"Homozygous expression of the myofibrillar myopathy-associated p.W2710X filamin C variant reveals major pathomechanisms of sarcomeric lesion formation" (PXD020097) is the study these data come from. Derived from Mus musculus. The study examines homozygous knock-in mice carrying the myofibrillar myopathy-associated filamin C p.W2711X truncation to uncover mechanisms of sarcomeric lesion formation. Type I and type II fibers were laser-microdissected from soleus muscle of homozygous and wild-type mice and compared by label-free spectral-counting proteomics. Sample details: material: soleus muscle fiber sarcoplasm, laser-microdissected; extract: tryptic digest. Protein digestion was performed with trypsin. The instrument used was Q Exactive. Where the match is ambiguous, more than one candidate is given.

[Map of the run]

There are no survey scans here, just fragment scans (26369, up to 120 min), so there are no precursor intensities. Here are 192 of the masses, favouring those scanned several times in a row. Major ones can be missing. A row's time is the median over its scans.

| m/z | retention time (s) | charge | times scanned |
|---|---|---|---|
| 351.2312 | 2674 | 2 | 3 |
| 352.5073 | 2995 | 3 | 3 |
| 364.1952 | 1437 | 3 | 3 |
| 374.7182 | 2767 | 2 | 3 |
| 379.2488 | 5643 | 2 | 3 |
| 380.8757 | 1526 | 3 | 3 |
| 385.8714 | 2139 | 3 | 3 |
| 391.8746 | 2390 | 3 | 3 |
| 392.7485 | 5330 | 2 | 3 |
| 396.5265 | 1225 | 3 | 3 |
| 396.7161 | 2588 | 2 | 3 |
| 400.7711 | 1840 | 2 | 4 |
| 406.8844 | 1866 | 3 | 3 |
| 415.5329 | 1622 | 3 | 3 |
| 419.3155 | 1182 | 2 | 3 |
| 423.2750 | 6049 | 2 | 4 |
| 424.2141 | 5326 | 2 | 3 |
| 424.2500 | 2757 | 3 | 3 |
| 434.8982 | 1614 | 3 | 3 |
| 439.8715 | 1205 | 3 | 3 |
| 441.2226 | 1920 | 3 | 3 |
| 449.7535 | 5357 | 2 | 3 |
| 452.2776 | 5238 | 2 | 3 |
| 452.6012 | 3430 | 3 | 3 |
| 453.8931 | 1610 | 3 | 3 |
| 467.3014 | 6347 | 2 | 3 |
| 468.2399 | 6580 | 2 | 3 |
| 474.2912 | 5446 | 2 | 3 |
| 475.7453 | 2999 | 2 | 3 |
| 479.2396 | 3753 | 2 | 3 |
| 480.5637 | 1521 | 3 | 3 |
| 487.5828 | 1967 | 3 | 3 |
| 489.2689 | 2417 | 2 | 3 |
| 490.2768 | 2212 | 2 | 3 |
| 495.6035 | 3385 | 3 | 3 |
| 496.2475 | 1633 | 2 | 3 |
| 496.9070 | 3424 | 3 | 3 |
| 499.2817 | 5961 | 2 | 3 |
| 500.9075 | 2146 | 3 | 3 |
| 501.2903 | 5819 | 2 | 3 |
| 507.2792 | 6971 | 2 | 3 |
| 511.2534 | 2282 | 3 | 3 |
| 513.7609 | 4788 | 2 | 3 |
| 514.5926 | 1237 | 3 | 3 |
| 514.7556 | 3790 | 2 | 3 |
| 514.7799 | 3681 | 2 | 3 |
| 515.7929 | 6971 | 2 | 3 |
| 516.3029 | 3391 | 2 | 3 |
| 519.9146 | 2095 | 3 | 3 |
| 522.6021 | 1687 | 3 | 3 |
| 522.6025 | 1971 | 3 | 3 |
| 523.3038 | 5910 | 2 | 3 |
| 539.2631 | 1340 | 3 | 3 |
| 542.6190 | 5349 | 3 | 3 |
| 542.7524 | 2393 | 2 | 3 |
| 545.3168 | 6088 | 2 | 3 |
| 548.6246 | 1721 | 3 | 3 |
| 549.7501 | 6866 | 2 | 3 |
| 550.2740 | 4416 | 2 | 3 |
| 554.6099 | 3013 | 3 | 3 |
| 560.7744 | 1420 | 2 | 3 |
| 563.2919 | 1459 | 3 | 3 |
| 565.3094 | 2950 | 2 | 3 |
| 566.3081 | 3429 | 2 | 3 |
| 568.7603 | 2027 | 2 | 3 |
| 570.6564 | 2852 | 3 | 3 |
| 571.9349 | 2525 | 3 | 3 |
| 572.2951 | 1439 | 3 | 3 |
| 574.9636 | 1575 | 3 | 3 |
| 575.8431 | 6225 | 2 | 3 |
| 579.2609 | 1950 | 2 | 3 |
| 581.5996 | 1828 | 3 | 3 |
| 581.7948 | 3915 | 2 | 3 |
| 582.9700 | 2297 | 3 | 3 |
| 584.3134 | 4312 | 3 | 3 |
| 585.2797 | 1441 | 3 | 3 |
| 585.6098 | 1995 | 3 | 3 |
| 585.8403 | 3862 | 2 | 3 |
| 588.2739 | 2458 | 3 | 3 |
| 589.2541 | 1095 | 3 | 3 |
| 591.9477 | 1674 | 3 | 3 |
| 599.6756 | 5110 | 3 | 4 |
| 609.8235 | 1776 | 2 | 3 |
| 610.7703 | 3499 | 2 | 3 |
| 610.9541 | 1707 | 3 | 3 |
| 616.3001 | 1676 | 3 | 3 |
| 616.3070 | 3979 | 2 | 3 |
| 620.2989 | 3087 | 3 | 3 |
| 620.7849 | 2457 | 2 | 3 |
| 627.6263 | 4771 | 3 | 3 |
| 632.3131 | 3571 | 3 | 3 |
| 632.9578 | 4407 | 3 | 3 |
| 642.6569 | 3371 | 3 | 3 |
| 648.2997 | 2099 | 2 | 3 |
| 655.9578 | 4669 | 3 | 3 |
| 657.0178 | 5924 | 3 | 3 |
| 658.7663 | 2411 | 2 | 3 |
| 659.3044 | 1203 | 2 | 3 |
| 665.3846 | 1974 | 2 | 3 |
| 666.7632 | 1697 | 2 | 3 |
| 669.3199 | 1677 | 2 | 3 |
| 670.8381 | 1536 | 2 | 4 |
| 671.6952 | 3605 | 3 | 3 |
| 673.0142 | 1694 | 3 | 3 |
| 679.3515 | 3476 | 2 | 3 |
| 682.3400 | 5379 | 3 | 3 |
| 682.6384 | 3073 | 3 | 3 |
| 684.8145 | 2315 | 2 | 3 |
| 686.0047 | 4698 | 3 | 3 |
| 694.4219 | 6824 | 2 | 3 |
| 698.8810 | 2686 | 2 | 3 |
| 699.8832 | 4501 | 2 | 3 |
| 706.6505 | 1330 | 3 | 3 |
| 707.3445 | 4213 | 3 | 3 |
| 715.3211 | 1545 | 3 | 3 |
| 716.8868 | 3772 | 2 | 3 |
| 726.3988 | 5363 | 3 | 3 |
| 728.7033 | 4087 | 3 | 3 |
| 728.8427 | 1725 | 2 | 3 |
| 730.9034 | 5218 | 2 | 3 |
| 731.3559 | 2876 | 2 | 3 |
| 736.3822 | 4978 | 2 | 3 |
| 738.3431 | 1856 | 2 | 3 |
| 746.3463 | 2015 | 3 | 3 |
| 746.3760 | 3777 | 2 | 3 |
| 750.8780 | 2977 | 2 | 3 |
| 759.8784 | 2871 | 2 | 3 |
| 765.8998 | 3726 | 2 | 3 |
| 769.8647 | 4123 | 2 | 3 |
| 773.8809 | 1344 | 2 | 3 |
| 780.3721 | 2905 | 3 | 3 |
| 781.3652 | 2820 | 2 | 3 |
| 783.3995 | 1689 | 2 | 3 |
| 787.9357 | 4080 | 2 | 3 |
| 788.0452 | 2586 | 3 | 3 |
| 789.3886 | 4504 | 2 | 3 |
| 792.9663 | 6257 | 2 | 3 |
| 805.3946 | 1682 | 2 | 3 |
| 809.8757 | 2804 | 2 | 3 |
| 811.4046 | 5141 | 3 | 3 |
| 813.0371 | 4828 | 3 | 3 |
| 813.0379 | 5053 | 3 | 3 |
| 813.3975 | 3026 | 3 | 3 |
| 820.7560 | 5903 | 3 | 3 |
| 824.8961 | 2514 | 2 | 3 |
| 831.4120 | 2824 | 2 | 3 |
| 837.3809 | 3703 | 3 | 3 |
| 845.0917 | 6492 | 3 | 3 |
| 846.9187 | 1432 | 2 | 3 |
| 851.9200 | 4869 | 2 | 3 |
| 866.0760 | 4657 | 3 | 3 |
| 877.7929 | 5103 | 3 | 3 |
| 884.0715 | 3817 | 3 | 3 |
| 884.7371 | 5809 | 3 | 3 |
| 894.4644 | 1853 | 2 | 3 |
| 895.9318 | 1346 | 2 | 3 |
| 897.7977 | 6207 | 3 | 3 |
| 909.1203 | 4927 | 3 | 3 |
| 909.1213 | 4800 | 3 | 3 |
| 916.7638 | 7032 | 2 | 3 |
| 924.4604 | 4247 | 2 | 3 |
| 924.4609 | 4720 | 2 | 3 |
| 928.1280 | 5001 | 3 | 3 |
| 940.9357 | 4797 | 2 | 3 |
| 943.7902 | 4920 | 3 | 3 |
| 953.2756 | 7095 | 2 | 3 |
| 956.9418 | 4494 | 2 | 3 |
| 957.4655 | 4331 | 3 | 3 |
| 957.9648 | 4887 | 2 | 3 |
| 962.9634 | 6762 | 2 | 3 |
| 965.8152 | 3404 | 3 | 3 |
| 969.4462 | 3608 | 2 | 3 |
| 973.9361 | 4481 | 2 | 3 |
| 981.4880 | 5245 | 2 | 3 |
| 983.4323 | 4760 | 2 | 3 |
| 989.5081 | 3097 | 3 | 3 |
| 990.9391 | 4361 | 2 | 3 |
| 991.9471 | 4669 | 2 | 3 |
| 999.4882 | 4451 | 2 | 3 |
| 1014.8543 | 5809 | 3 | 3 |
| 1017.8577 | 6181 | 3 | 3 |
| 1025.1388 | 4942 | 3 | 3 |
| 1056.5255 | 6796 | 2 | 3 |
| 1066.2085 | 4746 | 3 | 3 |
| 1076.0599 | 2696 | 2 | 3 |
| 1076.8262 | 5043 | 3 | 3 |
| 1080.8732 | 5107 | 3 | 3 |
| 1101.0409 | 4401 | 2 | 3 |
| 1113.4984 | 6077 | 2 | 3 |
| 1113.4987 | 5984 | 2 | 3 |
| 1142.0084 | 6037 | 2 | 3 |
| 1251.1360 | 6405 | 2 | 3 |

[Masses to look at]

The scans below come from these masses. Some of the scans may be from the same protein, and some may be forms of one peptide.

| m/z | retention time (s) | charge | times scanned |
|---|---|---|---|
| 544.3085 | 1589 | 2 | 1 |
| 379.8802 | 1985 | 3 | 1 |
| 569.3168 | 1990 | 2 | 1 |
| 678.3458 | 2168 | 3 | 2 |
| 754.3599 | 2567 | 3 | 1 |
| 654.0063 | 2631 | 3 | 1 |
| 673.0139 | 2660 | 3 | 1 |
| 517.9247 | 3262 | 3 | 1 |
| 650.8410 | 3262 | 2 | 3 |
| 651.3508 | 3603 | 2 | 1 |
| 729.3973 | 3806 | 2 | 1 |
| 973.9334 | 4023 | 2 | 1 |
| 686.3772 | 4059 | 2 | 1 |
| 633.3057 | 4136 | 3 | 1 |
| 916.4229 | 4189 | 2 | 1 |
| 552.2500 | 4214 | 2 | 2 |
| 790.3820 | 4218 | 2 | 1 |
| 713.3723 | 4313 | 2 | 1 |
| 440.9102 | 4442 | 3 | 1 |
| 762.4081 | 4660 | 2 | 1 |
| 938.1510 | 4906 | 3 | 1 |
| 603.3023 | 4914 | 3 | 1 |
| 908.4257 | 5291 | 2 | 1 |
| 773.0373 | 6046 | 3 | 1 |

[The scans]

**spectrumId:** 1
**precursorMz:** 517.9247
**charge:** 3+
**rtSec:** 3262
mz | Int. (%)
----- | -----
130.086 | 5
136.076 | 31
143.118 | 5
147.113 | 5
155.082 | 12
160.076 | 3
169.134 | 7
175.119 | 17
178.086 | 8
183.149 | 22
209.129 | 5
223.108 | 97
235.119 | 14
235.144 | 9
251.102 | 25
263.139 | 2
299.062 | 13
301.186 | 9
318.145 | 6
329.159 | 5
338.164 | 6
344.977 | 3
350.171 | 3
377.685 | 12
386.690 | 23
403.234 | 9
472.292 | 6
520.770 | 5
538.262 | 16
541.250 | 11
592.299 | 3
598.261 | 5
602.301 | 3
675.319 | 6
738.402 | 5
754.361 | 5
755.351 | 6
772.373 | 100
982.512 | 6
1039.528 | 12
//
Identified fragments:
175.119	y1+ +R
538.262	y4+ +TFD
675.319	y5+ +H
338.164	y5++
772.373	y6+ +P
386.690	y6++
982.512	y8+ +PI
1039.528	y9+ +G
251.102	b2+ +SY
350.171	b3+ +V
329.159	y5-H2O++
754.361	y6-H2O+
755.351	y6-NH3+
377.685	y6-H2O++
223.108	a2+
155.082	internal GP
235.119	internal PH
235.144	internal YV-CO
263.139	internal YV
318.145	internal YGP
598.261	internal PHTFD
136.076	Imm-Y
ID: SYVYGPIPHTFDR (prob. 99%)

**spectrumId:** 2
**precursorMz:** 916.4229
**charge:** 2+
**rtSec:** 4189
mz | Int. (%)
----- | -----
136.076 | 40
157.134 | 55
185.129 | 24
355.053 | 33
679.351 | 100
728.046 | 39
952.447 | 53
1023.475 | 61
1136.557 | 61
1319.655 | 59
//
Identified fragments:
185.129	b2+ +AI
952.447	b8+
1023.475	b9+ +A
1136.557	b10+ +L
157.134	a2+
ID: AISEELDH(cam)ALNDM(ox)TSI (prob. 25%); alternatively AISE(cam)ELDHALNDM(ox)TSI (prob. 5%); alternatively AISEE(cam)LDHALNDM(ox)TSI (prob. 5%); alternatively none of these (prob. 65%)
These differ only in where the modification sits.

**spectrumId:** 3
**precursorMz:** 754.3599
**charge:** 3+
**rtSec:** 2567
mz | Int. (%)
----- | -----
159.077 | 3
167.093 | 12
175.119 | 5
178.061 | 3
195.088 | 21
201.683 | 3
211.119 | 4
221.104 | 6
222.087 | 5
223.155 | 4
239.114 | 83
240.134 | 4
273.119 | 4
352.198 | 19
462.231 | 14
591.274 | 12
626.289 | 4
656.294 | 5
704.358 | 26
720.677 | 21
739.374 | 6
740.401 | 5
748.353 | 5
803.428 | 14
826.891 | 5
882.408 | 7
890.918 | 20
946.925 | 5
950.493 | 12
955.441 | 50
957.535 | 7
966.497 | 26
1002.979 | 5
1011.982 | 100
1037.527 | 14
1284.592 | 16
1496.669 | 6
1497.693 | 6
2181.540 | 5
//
Identified fragments:
175.119	y1+ +R
462.231	y4+ +SAE
591.274	y5+ +E
704.358	y6+ +I
803.428	y7+ +V
950.493	y8+ +F
1037.527	y9+ +S
1284.592	y11+ +C(cam)S
1496.669	y13+ +PD
826.891	y14++ +R
890.918	y15++ +Q
955.441	y16++ +E
1011.982	y17++ +I
720.677	y18+++ +H
239.114	b2+ +TH
352.198	b3+ +I
656.294	b11++
882.408	y15-NH3++
946.925	y16-NH3++
1002.979	y17-H2O++
221.104	b2-H2O+
211.119	a2+
748.353	precursor-H2O+++
159.077	internal SA
ID: THIEQRPDC(cam)SSFVIESAER (prob. 99%)

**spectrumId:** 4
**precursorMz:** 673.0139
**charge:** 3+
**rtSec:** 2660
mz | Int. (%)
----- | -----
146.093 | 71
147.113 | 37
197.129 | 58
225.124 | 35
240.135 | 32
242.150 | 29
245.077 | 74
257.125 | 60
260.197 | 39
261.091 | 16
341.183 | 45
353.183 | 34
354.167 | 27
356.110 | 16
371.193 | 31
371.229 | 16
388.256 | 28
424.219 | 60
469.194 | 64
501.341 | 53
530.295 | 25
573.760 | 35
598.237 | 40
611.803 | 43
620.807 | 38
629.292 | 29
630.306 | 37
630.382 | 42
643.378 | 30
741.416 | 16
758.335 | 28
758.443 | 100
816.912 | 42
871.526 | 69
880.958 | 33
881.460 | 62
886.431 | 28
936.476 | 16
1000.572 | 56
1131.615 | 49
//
Identified fragments:
147.113	y1+ +K
260.197	y2+ +L
388.256	y3+ +Q
501.341	y4+ +I
630.382	y5+ +E
758.443	y6+ +Q
871.526	y7+ +I
1000.572	y8+ +E
1131.615	y9+ +M
816.912	y13++
880.958	y14++ +K
257.125	b2+ +(cam)-AQ
629.292	b5+ +KDE
758.335	b6+ +E
886.431	b7+ +K
573.760	b9++ +ME
630.306	b10++ +I
371.229	y3-NH3+
741.416	y6-NH3+
936.476	y15-NH3++
242.150	internal IQ
245.077	internal DE
261.091	internal ME
353.183	internal EIQ-H2O
371.193	internal EIQ
881.460	y14++ isotope
ID: (cam)-AQKDEEKMEIQEIQLK (prob. 65%); alternatively none of these (prob. 35%)

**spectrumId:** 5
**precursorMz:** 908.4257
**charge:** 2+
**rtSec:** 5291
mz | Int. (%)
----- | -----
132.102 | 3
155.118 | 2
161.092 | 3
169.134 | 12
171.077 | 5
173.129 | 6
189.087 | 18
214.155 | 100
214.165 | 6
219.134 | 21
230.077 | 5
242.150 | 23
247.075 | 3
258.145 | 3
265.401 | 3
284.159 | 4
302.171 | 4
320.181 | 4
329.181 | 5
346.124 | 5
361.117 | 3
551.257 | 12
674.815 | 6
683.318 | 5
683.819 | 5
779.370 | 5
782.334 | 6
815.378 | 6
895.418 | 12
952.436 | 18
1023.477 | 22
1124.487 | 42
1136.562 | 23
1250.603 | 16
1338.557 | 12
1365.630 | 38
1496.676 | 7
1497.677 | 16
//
Identified fragments:
132.102	y1+ +I
219.134	y2+ +S
320.181	y3+ +T
242.150	b2+ +(cam)-AI
329.181	b3+ +S
815.378	b7+
952.436	b8+ +H
1023.477	b9+ +A
1136.562	b10+ +L
1250.603	b11+ +N
1365.630	b12+ +D
683.318	b12++
1496.676	b13+ +M
302.171	y3-H2O+
214.155	a2+
161.092	internal TS-CO
171.077	internal TS-H2O
189.087	internal TS
230.077	internal ND
247.075	internal DM
346.124	internal SEE
361.117	internal NDM
683.819	b12++ isotope
ID: (cam)-AISEELDHALNDMTSI (prob. 65%); alternatively none of these (prob. 35%)

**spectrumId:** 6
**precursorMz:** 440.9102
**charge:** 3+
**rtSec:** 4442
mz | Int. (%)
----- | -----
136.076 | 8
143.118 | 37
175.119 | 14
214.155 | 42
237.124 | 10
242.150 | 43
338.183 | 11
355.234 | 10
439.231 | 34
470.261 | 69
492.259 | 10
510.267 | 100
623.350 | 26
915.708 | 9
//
Identified fragments:
175.119	y1+ +R
338.183	y2+ +Y
439.231	y3+ +T
510.267	y4+ +A
623.350	y5+ +I
242.150	b2+ +(cam)-LA
355.234	b3+ +L
470.261	b4+ +D
492.259	y4-H2O+
143.118	a1+
214.155	a2+
136.076	Imm-Y
ID: (cam)-LALDVEIATYR (prob. 75%); alternatively none of these (prob. 25%)

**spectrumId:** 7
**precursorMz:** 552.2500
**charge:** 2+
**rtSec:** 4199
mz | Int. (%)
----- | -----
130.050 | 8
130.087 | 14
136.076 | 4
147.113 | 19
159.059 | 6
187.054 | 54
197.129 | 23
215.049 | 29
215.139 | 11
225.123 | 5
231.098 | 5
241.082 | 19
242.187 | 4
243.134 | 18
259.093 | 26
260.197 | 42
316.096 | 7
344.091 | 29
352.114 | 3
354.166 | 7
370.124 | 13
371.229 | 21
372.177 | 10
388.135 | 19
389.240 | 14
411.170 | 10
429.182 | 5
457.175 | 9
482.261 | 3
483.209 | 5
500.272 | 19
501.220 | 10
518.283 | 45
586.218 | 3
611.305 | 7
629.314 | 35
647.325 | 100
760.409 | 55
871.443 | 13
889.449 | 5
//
Identified fragments:
147.113	y1+ +K
260.197	y2+ +L
389.240	y3+ +E
518.283	y4+ +E
647.325	y5+ +E
760.409	y6+ +L
889.449	y7+ +E
215.049	b2+ +C(pyrocam)A
344.091	b3+ +E
457.175	b4+ +L
586.218	b5+ +E
130.087	y1-NH3+
242.187	y2-H2O+
371.229	y3-H2O+
500.272	y4-H2O+
629.314	y5-H2O+
871.443	y7-H2O+
187.054	a2+
316.096	a3+
429.182	a4+
215.139	internal EL-CO
225.123	internal EL-H2O
231.098	internal EE-CO
241.082	internal EE-H2O
243.134	internal EL
259.093	internal EE
354.166	internal ELE-H2O
370.124	internal EEE-H2O
372.177	internal ELE
388.135	internal EEE
501.220	internal ELEE
ID: C(pyrocam)AELEEELK (prob. 75%); alternatively none of these (prob. 25%)

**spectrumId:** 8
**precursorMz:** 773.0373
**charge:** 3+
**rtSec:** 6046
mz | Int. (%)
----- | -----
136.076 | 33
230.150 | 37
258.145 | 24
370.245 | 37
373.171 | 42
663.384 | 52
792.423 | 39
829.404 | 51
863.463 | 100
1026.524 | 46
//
Identified fragments:
663.384	y5+
792.423	y6+ +E
863.463	y7+ +A
1026.524	y8+ +Y
258.145	b2+ +(cam)-SL
373.171	b3+ +D
829.404	b8+
370.245	y3-H2O+
230.150	a2+
136.076	Imm-Y
ID: (cam)-SLDLSGQAFDEAYAEFQQLK (prob. 35%); alternatively none of these (prob. 65%)

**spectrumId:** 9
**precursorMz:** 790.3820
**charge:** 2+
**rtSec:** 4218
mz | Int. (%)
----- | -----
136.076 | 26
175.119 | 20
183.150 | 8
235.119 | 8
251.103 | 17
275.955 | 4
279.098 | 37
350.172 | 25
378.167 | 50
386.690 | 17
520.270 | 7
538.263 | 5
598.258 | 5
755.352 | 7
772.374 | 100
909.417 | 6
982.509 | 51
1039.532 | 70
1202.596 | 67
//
Compared with scan 1, this peptide measures about 28.00 Da heavier. Shared peaks include that scan's y1+, y4+, y6+, y6++, y8+ and y9+. Moved by the same mass: that scan's b2+ to 279.098, b3+ to 378.167.
Identified fragments:
175.119	y1+ +R
538.263	y4+ +TFD
772.374	y6+ +PH
386.690	y6++
982.509	y8+ +PI
1039.532	y9+ +G
520.270	y9++
1202.596	y10+ +Y
279.098	b2+ +(fo)-SY
378.167	b3+ +V
755.352	y6-NH3+
251.103	a2+
350.172	a3+
235.119	internal PH
598.258	internal PHTFD
136.076	Imm-Y
ID: (fo)-SYVYGPIPHTFDR (prob. 75%); alternatively S(fo)YVYGPIPHTFDR (prob. 10%); alternatively none of these (prob. 15%)
These differ only in where the modification sits.

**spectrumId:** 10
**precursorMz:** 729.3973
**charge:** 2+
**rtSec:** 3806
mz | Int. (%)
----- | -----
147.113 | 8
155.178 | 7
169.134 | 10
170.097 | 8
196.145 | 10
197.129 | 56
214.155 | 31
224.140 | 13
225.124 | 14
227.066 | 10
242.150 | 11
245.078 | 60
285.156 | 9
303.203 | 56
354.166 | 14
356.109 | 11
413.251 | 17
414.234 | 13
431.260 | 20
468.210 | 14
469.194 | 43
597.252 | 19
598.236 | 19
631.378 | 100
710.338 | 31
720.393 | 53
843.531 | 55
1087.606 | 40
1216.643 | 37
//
Identified fragments:
147.113	y1+ +K
303.203	y2+ +K(fo)
431.260	y3+ +Q
631.378	y5+ +SL
843.531	y7+ +LV
1087.606	y9+ +DE
1216.643	y10+ +E
242.150	b2+ +QL
413.251	y3-H2O+
414.234	y3-NH3+
224.140	b2-H2O+
225.124	b2-NH3+
354.166	b3-NH3+
468.210	b4-H2O+
469.194	b4-NH3+
597.252	b5-H2O+
598.236	b5-NH3+
710.338	b6-H2O+
214.155	a2+
720.393	precursor-H2O++
227.066	internal ED-H2O
245.078	internal ED
285.156	internal QK(fo)
ID: QLEDELVSLQK(fo)K (prob. 80%); alternatively QLEDELVSLQKK(fo) (prob. 10%)
These differ only in where the modification sits.

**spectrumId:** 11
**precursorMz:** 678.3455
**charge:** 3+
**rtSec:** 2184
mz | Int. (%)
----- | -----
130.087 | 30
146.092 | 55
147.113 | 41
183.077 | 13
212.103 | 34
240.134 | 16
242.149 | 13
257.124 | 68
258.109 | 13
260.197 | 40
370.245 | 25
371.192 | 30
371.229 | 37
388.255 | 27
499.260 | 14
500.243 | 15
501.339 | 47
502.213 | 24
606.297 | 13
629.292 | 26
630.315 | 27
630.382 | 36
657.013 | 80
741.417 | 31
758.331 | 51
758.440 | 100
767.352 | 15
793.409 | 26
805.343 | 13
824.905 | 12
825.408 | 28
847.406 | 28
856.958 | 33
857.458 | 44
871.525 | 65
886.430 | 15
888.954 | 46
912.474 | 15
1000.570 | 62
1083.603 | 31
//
Identified fragments:
147.113	y1+ +K
260.197	y2+ +L
388.255	y3+ +Q
501.339	y4+ +I
630.382	y5+ +E
758.440	y6+ +Q
871.525	y7+ +I
1000.570	y8+ +E
824.905	y13++
888.954	y14++ +K
257.124	b2+ +(cam)-AQ
500.243	b4+ +KD
629.292	b5+ +E
758.331	b6+ +E
886.430	b7+ +K
130.087	y1-NH3+
370.245	y3-H2O+
371.229	y3-NH3+
741.417	y6-NH3+
1083.603	y9-CH4SO+
856.958	y14-CH4SO++
657.013	precursor-CH4SO+++
242.149	internal IQ
258.109	internal QE
371.192	internal EIQ
502.213	internal KDEE
857.458	y14-CH4SO++ isotope
ID: (cam)-AQKDEEKM(ox)EIQEIQLK (prob. 75%); alternatively none of these (prob. 25%)

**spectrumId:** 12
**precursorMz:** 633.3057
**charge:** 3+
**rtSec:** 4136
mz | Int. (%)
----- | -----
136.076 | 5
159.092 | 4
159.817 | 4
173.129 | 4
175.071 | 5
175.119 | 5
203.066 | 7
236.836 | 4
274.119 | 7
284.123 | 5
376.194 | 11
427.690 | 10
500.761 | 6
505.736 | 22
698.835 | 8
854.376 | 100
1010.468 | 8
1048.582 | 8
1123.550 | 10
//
Identified fragments:
175.119	y1+ +R
376.194	y3+ +SN
854.376	y7+
427.690	y7++
698.835	y13++
ID: SQSQASLTGLAFM(ox)SPSNR (prob. 60%); alternatively none of these (prob. 40%)

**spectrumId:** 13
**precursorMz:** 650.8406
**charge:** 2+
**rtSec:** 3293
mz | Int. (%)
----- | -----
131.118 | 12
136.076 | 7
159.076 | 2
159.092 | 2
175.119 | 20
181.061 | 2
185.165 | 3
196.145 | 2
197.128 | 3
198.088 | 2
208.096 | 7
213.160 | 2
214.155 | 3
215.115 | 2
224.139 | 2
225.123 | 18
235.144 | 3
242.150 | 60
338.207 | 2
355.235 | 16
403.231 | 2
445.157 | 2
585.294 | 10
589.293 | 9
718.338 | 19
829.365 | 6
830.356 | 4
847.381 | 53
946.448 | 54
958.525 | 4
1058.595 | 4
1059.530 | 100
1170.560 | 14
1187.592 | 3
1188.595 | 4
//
Identified fragments:
175.119	y1+ +R
403.231	y3+ +LD
589.293	y4+ +E(cam)
718.338	y5+ +E
847.381	y6+ +E
946.448	y7+ +V
1059.530	y8+ +L
1187.592	y9+ +Q
242.150	b2+ +IQ
355.235	b3+ +L
829.365	y6-H2O+
830.356	y6-NH3+
1170.560	y9-NH3+
585.294	y9-H2O++
224.139	b2-H2O+
225.123	b2-NH3+
338.207	b3-NH3+
214.155	a2+
185.165	internal LV-CO
213.160	internal LV
445.157	internal EEE(cam)
1188.595	y9+ isotope
ID: IQLVEEE(cam)LDR (prob. 70%); alternatively none of these (prob. 30%)

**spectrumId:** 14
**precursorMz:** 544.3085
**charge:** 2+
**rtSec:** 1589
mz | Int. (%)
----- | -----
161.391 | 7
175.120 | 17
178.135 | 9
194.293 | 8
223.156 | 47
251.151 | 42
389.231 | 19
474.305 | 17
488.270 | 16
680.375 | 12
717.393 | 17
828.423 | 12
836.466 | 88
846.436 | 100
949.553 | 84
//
Identified fragments:
175.120	y1+ +R
474.305	y4+ +LVS
717.393	y6+ +QD
846.436	y7+ +E
828.423	y7-H2O+
ID: IKEQDLVSR (prob. 90%)

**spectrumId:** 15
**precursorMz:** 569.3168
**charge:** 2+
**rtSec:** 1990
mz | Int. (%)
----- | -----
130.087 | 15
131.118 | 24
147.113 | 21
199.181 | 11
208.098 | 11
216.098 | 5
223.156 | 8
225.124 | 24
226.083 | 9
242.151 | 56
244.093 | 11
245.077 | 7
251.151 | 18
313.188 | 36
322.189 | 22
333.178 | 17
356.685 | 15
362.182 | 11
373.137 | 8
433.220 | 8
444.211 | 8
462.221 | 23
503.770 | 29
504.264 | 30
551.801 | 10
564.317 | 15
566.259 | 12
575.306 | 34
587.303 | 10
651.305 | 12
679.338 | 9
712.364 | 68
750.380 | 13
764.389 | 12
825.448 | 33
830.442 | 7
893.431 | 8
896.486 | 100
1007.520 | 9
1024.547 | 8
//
Identified fragments:
147.113	y1+ +K
333.178	y3+ +GE
462.221	y4+ +E
575.306	y5+ +L
712.364	y6+ +H
356.685	y6++
825.448	y7+ +I
896.486	y8+ +A
1024.547	y9+ +Q
242.151	b2+ +LQ
313.188	b3+ +A
130.087	y1-NH3+
444.211	y4-H2O+
1007.520	y9-NH3+
503.770	y9-H2O++
504.264	y9-NH3++
225.124	b2-NH3+
223.156	internal IH-CO
251.151	internal IH
322.189	internal AIH
ID: LQAIHLEGEK (prob. 99%)
Probably co-isolated: NEEIDEM(ox)IK (2+), giving b2+ 244.093, b3+ 373.137, y5+ 651.305, y6+ 764.389, y7+ 893.431

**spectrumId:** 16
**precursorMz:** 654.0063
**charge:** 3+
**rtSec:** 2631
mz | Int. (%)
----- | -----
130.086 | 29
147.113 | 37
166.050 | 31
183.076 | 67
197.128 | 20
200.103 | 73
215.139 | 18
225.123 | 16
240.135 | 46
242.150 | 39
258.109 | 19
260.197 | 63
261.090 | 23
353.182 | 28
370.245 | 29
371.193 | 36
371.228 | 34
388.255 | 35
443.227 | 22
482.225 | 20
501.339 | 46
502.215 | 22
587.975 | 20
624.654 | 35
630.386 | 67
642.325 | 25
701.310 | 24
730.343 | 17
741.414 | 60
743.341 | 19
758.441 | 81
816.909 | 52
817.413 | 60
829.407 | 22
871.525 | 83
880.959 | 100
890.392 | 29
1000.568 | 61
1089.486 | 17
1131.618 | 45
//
Identified fragments:
147.113	y1+ +K
260.197	y2+ +L
388.255	y3+ +Q
501.339	y4+ +I
630.386	y5+ +E
758.441	y6+ +Q
871.525	y7+ +I
1000.568	y8+ +E
1131.618	y9+ +M
816.909	y13++
880.959	y14++ +K
200.103	b2+ +AQ
443.227	b4+ +KD
701.310	b6+ +EE
829.407	b7+ +K
1089.486	b9+ +ME
730.343	b12++ +IQE
130.086	y1-NH3+
370.245	y3-H2O+
371.228	y3-NH3+
741.414	y6-NH3+
183.076	b2-NH3+
242.150	internal IQ
258.109	internal QE
261.090	internal ME
353.182	internal EIQ-H2O
371.193	internal EIQ
502.215	internal KDEE
817.413	y13++ isotope
ID: AQKDEEKMEIQEIQLK (prob. 99%)

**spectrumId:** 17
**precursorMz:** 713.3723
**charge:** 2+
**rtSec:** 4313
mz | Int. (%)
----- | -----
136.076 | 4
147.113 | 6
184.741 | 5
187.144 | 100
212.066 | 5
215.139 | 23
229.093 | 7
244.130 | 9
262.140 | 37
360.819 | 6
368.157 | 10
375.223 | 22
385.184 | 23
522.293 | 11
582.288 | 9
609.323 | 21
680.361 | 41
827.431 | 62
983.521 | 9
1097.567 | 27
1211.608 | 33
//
Identified fragments:
147.113	y1+ +K
262.140	y2+ +D
375.223	y3+ +I
522.293	y4+ +F
609.323	y5+ +S
680.361	y6+ +A
827.431	y7+ +F
983.521	y8+ +K(fo)
1097.567	y9+ +N
1211.608	y10+ +N
215.139	b2+ +TL
244.130	y2-H2O+
582.288	b5-NH3+
187.144	a2+
229.093	internal NN
385.184	internal NNK(fo)
ID: TLNNK(fo)FASFIDK (prob. 90%)

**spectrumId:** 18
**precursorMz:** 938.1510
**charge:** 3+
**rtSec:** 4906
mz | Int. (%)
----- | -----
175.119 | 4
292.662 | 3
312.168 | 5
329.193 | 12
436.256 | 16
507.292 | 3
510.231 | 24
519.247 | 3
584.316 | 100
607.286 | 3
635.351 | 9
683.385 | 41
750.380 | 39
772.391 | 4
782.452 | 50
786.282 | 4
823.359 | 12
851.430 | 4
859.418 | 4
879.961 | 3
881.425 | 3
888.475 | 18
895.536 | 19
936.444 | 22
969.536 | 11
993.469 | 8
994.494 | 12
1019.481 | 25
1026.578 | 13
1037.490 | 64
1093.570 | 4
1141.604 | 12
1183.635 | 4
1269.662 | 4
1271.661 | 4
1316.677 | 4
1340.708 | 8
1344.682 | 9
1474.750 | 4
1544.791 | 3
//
Identified fragments:
175.119	y1+ +R
329.193	y3+ +PG
584.316	y6+ +PSA
292.662	y6++
683.385	y7+ +V
782.452	y8+ +V
895.536	y9+ +I
1026.578	y10+ +M
1141.604	y11+ +D
1269.662	y12+ +Q
1340.708	y13+ +A
888.475	y17++
510.231	b5+
607.286	b6+ +P
823.359	b8+ +SE
936.444	b9+ +I
1037.490	b10+ +T
519.247	b10++
1344.682	b13+ +PPI
772.391	b15++ +QA
312.168	y3-NH3+
879.961	y17-NH3++
1019.481	b10-H2O+
436.256	internal PPIQ
507.292	internal PPIQA
635.351	internal PPIQAQ
ID: HGLSDPSEITPPIQAQDMIVVPSAPGR (prob. 99%)

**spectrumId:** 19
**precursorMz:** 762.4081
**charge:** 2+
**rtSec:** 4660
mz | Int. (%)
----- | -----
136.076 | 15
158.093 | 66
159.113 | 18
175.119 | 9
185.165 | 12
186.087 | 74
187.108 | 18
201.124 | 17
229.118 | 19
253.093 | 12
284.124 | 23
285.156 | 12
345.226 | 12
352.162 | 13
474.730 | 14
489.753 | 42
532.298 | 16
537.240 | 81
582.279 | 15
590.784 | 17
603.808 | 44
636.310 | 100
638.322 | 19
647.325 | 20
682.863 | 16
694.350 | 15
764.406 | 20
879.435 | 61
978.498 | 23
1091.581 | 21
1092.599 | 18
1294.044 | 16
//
Identified fragments:
186.087	b2+ +(cam)-GA
285.156	b3+ +V
537.240	b5+ +HD
636.310	b6+ +V
764.406	b7+ +K
879.435	b8+ +D
978.498	b9+ +V
489.753	b9++
1091.581	b10+ +L
603.808	b11++ +D
647.325	b12++ +S
638.322	b12-H2O++
158.093	a2+
159.113	internal SV-CO
187.108	internal SV
201.124	internal LD-CO
229.118	internal LD
253.093	internal HD
352.162	internal VHD
ID: (cam)-GAVHDVKDVLDSVL (prob. 70%); alternatively none of these (prob. 30%)

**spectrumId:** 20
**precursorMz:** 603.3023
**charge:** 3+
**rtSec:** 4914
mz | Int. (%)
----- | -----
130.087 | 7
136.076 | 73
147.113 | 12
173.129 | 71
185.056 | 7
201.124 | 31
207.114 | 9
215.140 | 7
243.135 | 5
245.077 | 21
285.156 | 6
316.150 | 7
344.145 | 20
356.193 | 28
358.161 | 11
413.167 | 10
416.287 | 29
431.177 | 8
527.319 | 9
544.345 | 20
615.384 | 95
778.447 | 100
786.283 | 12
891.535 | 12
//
Identified fragments:
147.113	y1+ +K
416.287	y3+ +K(fo)L
544.345	y4+ +Q
615.384	y5+ +A
778.447	y6+ +Y
891.535	y7+ +L
201.124	b2+ +SI
316.150	b3+ +D
431.177	b4+ +D
130.087	y1-NH3+
527.319	y4-NH3+
413.167	b4-H2O+
173.129	a2+
215.140	internal LE-CO
243.135	internal LE
245.077	internal ED
285.156	internal QK(fo)
344.145	internal IDD
356.193	internal AQK(fo)
358.161	internal DLE
136.076	Imm-Y
ID: SIDDLEDELYAQK(fo)LK (prob. 90%)

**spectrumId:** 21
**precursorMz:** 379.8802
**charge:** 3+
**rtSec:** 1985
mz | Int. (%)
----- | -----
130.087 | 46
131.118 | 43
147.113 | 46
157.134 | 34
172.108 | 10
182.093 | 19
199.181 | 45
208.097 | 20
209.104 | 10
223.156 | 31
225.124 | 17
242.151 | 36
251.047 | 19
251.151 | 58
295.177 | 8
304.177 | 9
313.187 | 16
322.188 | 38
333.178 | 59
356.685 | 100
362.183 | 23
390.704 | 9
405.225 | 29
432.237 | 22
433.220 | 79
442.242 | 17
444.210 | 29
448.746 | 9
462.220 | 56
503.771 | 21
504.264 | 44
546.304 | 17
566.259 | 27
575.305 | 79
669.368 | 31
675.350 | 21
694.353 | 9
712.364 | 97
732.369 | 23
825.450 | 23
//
The same neutral mass as scan 15, at another charge and at about the same time. The peaks in common include scan 15's b3+, y1+, y3+, y4+, y5+, y6+, y6++ and y7+.
Identified fragments:
147.113	y1+ +K
333.178	y3+ +GE
462.220	y4+ +E
575.305	y5+ +L
712.364	y6+ +H
356.685	y6++
825.450	y7+ +I
448.746	y8++ +A
242.151	b2+ +LQ
313.187	b3+ +A
130.087	y1-NH3+
444.210	y4-H2O+
694.353	y6-H2O+
503.771	y9-H2O++
504.264	y9-NH3++
225.124	b2-NH3+
295.177	b3-H2O+
546.304	b5-NH3+
223.156	internal IH-CO
251.151	internal IH
322.188	internal AIH
ID: LQAIHLEGEK (prob. 99%)

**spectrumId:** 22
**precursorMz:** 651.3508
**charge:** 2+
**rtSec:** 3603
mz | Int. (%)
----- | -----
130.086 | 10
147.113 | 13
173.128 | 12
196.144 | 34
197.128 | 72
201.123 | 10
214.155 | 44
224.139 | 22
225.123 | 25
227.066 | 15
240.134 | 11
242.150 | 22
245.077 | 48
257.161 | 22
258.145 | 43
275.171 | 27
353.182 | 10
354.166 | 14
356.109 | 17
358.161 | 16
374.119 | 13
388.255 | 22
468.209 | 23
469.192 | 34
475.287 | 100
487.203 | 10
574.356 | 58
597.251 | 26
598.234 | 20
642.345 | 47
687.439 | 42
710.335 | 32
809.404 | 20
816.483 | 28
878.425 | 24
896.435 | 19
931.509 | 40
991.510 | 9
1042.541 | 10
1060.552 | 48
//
Identified fragments:
147.113	y1+ +K
275.171	y2+ +Q
388.255	y3+ +L
475.287	y4+ +S
574.356	y5+ +V
687.439	y6+ +L
816.483	y7+ +E
931.509	y8+ +D
1060.552	y9+ +E
242.150	b2+ +QL
130.086	y1-NH3+
257.161	y2-H2O+
258.145	y2-NH3+
1042.541	y9-H2O+
224.139	b2-H2O+
225.123	b2-NH3+
353.182	b3-H2O+
354.166	b3-NH3+
468.209	b4-H2O+
469.192	b4-NH3+
597.251	b5-H2O+
598.234	b5-NH3+
710.335	b6-H2O+
809.404	b7-H2O+
896.435	b8-H2O+
214.155	a2+
642.345	precursor-H2O++
173.128	internal SL-CO
201.123	internal SL
227.066	internal ED-H2O
245.077	internal ED
356.109	internal EDE-H2O
358.161	internal LED
374.119	internal EDE
487.203	internal LEDE
ID: QLEDELVSLQK (prob. 99%)

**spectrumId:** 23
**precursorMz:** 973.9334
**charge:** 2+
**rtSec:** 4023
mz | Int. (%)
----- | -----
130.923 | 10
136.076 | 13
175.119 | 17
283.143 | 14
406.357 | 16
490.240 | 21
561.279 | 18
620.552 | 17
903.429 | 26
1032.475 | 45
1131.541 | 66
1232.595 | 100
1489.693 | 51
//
Identified fragments:
175.119	y1+ +R
490.240	y3+ +WE
561.279	y4+ +A
903.429	y7+ +DNL
1032.475	y8+ +E
1131.541	y9+ +V
1232.595	y10+ +T
1489.693	y12+ +EQ
283.143	a2+
136.076	Imm-Y
ID: YFM(ox)EQTVEDNLAWER (prob. 99%)

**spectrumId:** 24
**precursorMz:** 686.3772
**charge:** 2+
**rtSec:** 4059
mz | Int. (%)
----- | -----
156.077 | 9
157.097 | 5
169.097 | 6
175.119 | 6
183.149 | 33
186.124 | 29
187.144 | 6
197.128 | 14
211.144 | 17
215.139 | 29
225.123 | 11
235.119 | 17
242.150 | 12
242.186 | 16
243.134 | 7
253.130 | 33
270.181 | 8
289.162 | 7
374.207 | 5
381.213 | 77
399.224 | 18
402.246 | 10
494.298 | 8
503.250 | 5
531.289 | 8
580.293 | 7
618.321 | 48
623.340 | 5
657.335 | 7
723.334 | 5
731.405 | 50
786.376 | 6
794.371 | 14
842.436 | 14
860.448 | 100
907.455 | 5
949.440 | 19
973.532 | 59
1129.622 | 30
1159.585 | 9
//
Identified fragments:
175.119	y1+ +R
289.162	y2+ +N
402.246	y3+ +L
531.289	y4+ +E
618.321	y5+ +S
731.405	y6+ +I
860.448	y7+ +E
973.532	y8+ +I
1129.622	y9+ +K(fo)
243.134	b2+ +EI
399.224	b3+ +K(fo)
842.436	y7-H2O+
225.123	b2-H2O+
381.213	b3-H2O+
494.298	b4-H2O+
623.340	b5-H2O+
215.139	a2+
242.186	internal IK(fo)-CO
270.181	internal IK(fo)
ID: EIK(fo)IEISELNR (prob. 90%)

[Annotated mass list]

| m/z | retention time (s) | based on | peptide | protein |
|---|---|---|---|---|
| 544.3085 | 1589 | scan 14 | IKEQDLVSR | Ttn |
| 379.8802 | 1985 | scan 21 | LQAIHLEGEK | Myom2 |
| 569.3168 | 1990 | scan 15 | LQAIHLEGEK | Myom2 |
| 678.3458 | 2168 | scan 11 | (cam)-AQKDEEKM(ox)EIQEIQLK (uncertain) | Tpm1, if the peptide is right |
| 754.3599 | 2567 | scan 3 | THIEQRPDC(cam)SSFVIESAER | Mybpc2 |
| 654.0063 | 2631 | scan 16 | AQKDEEKMEIQEIQLK | Tpm1 |
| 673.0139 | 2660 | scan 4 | (cam)-AQKDEEKMEIQEIQLK (uncertain) | Tpm1, if the peptide is right |
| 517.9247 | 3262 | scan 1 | SYVYGPIPHTFDR | Cox4i1 |
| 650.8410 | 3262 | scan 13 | IQLVEEE(cam)LDR (uncertain) | Tpm1 (or a close relative), if the peptide is right |
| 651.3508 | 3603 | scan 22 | QLEDELVSLQK | Tpm1 |
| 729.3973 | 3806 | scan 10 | QLEDELVSLQK(fo)K (site uncertain) | Tpm1 |
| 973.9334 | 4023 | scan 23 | YFM(ox)EQTVEDNLAWER | Myom2 |
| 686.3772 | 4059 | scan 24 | EIK(fo)IEISELNR | KRT2 of Homo sapiens (or a close relative), a contaminant |
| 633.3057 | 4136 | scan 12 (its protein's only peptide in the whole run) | SQSQASLTGLAFM(ox)SPSNR (uncertain) | Cgn, if the peptide is right (rests on one peptide) |
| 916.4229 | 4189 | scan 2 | AISEELDH(cam)ALNDM(ox)TSI (only a guess) | Tpm1, if the peptide is right |
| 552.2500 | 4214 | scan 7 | C(pyrocam)AELEEELK (uncertain) | Tpm1, if the peptide is right |
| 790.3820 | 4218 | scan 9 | (fo)-SYVYGPIPHTFDR (site uncertain) | Cox4i1 |
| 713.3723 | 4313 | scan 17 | TLNNK(fo)FASFIDK | KRT2 of Homo sapiens (or a close relative), a contaminant |
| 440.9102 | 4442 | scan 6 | (cam)-LALDVEIATYR (uncertain) | KRT2 of Homo sapiens (or a close relative), a contaminant, if the peptide is right |
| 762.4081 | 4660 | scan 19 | (cam)-GAVHDVKDVLDSVL (uncertain) | DCD of Homo sapiens, a contaminant, if the peptide is right |
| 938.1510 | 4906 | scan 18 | HGLSDPSEITPPIQAQDMIVVPSAPGR | Myom2 |
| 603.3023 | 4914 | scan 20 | SIDDLEDELYAQK(fo)LK | Tpm1 |
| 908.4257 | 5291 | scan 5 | (cam)-AISEELDHALNDMTSI (uncertain) | Tpm1, if the peptide is right |
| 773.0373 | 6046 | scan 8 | (cam)-SLDLSGQAFDEAYAEFQQLK (only a guess) | Myom2, if the peptide is right |

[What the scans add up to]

- Scans 10, 16, 20 and 22: 4 peptides of Tropomyosin alpha-1 chain (Tpm1, P58771). These scans cover residues 38-49, 134-149 and 252-266 of its 284 residues. Scans 2, 4, 5, 7, 11 and 13 may belong here too.
- Scans 15, 18, 21 and 23: 3 peptides of Myomesin 2 (Myom2, Q14BI5). These scans cover residues 129-143, 486-495 and 591-617 of its 1463 residues. Scan 8 may belong here too.
- Scans 17 and 24: 2 peptides of Keratin, type II cytoskeletal 2 epidermal (KRT2, P35908, Homo sapiens), a common contaminant. These scans cover residues 184-195 and 391-401 of its 639 residues. 1 of the peptides could also come from a close relative. Scan 6 may belong here too.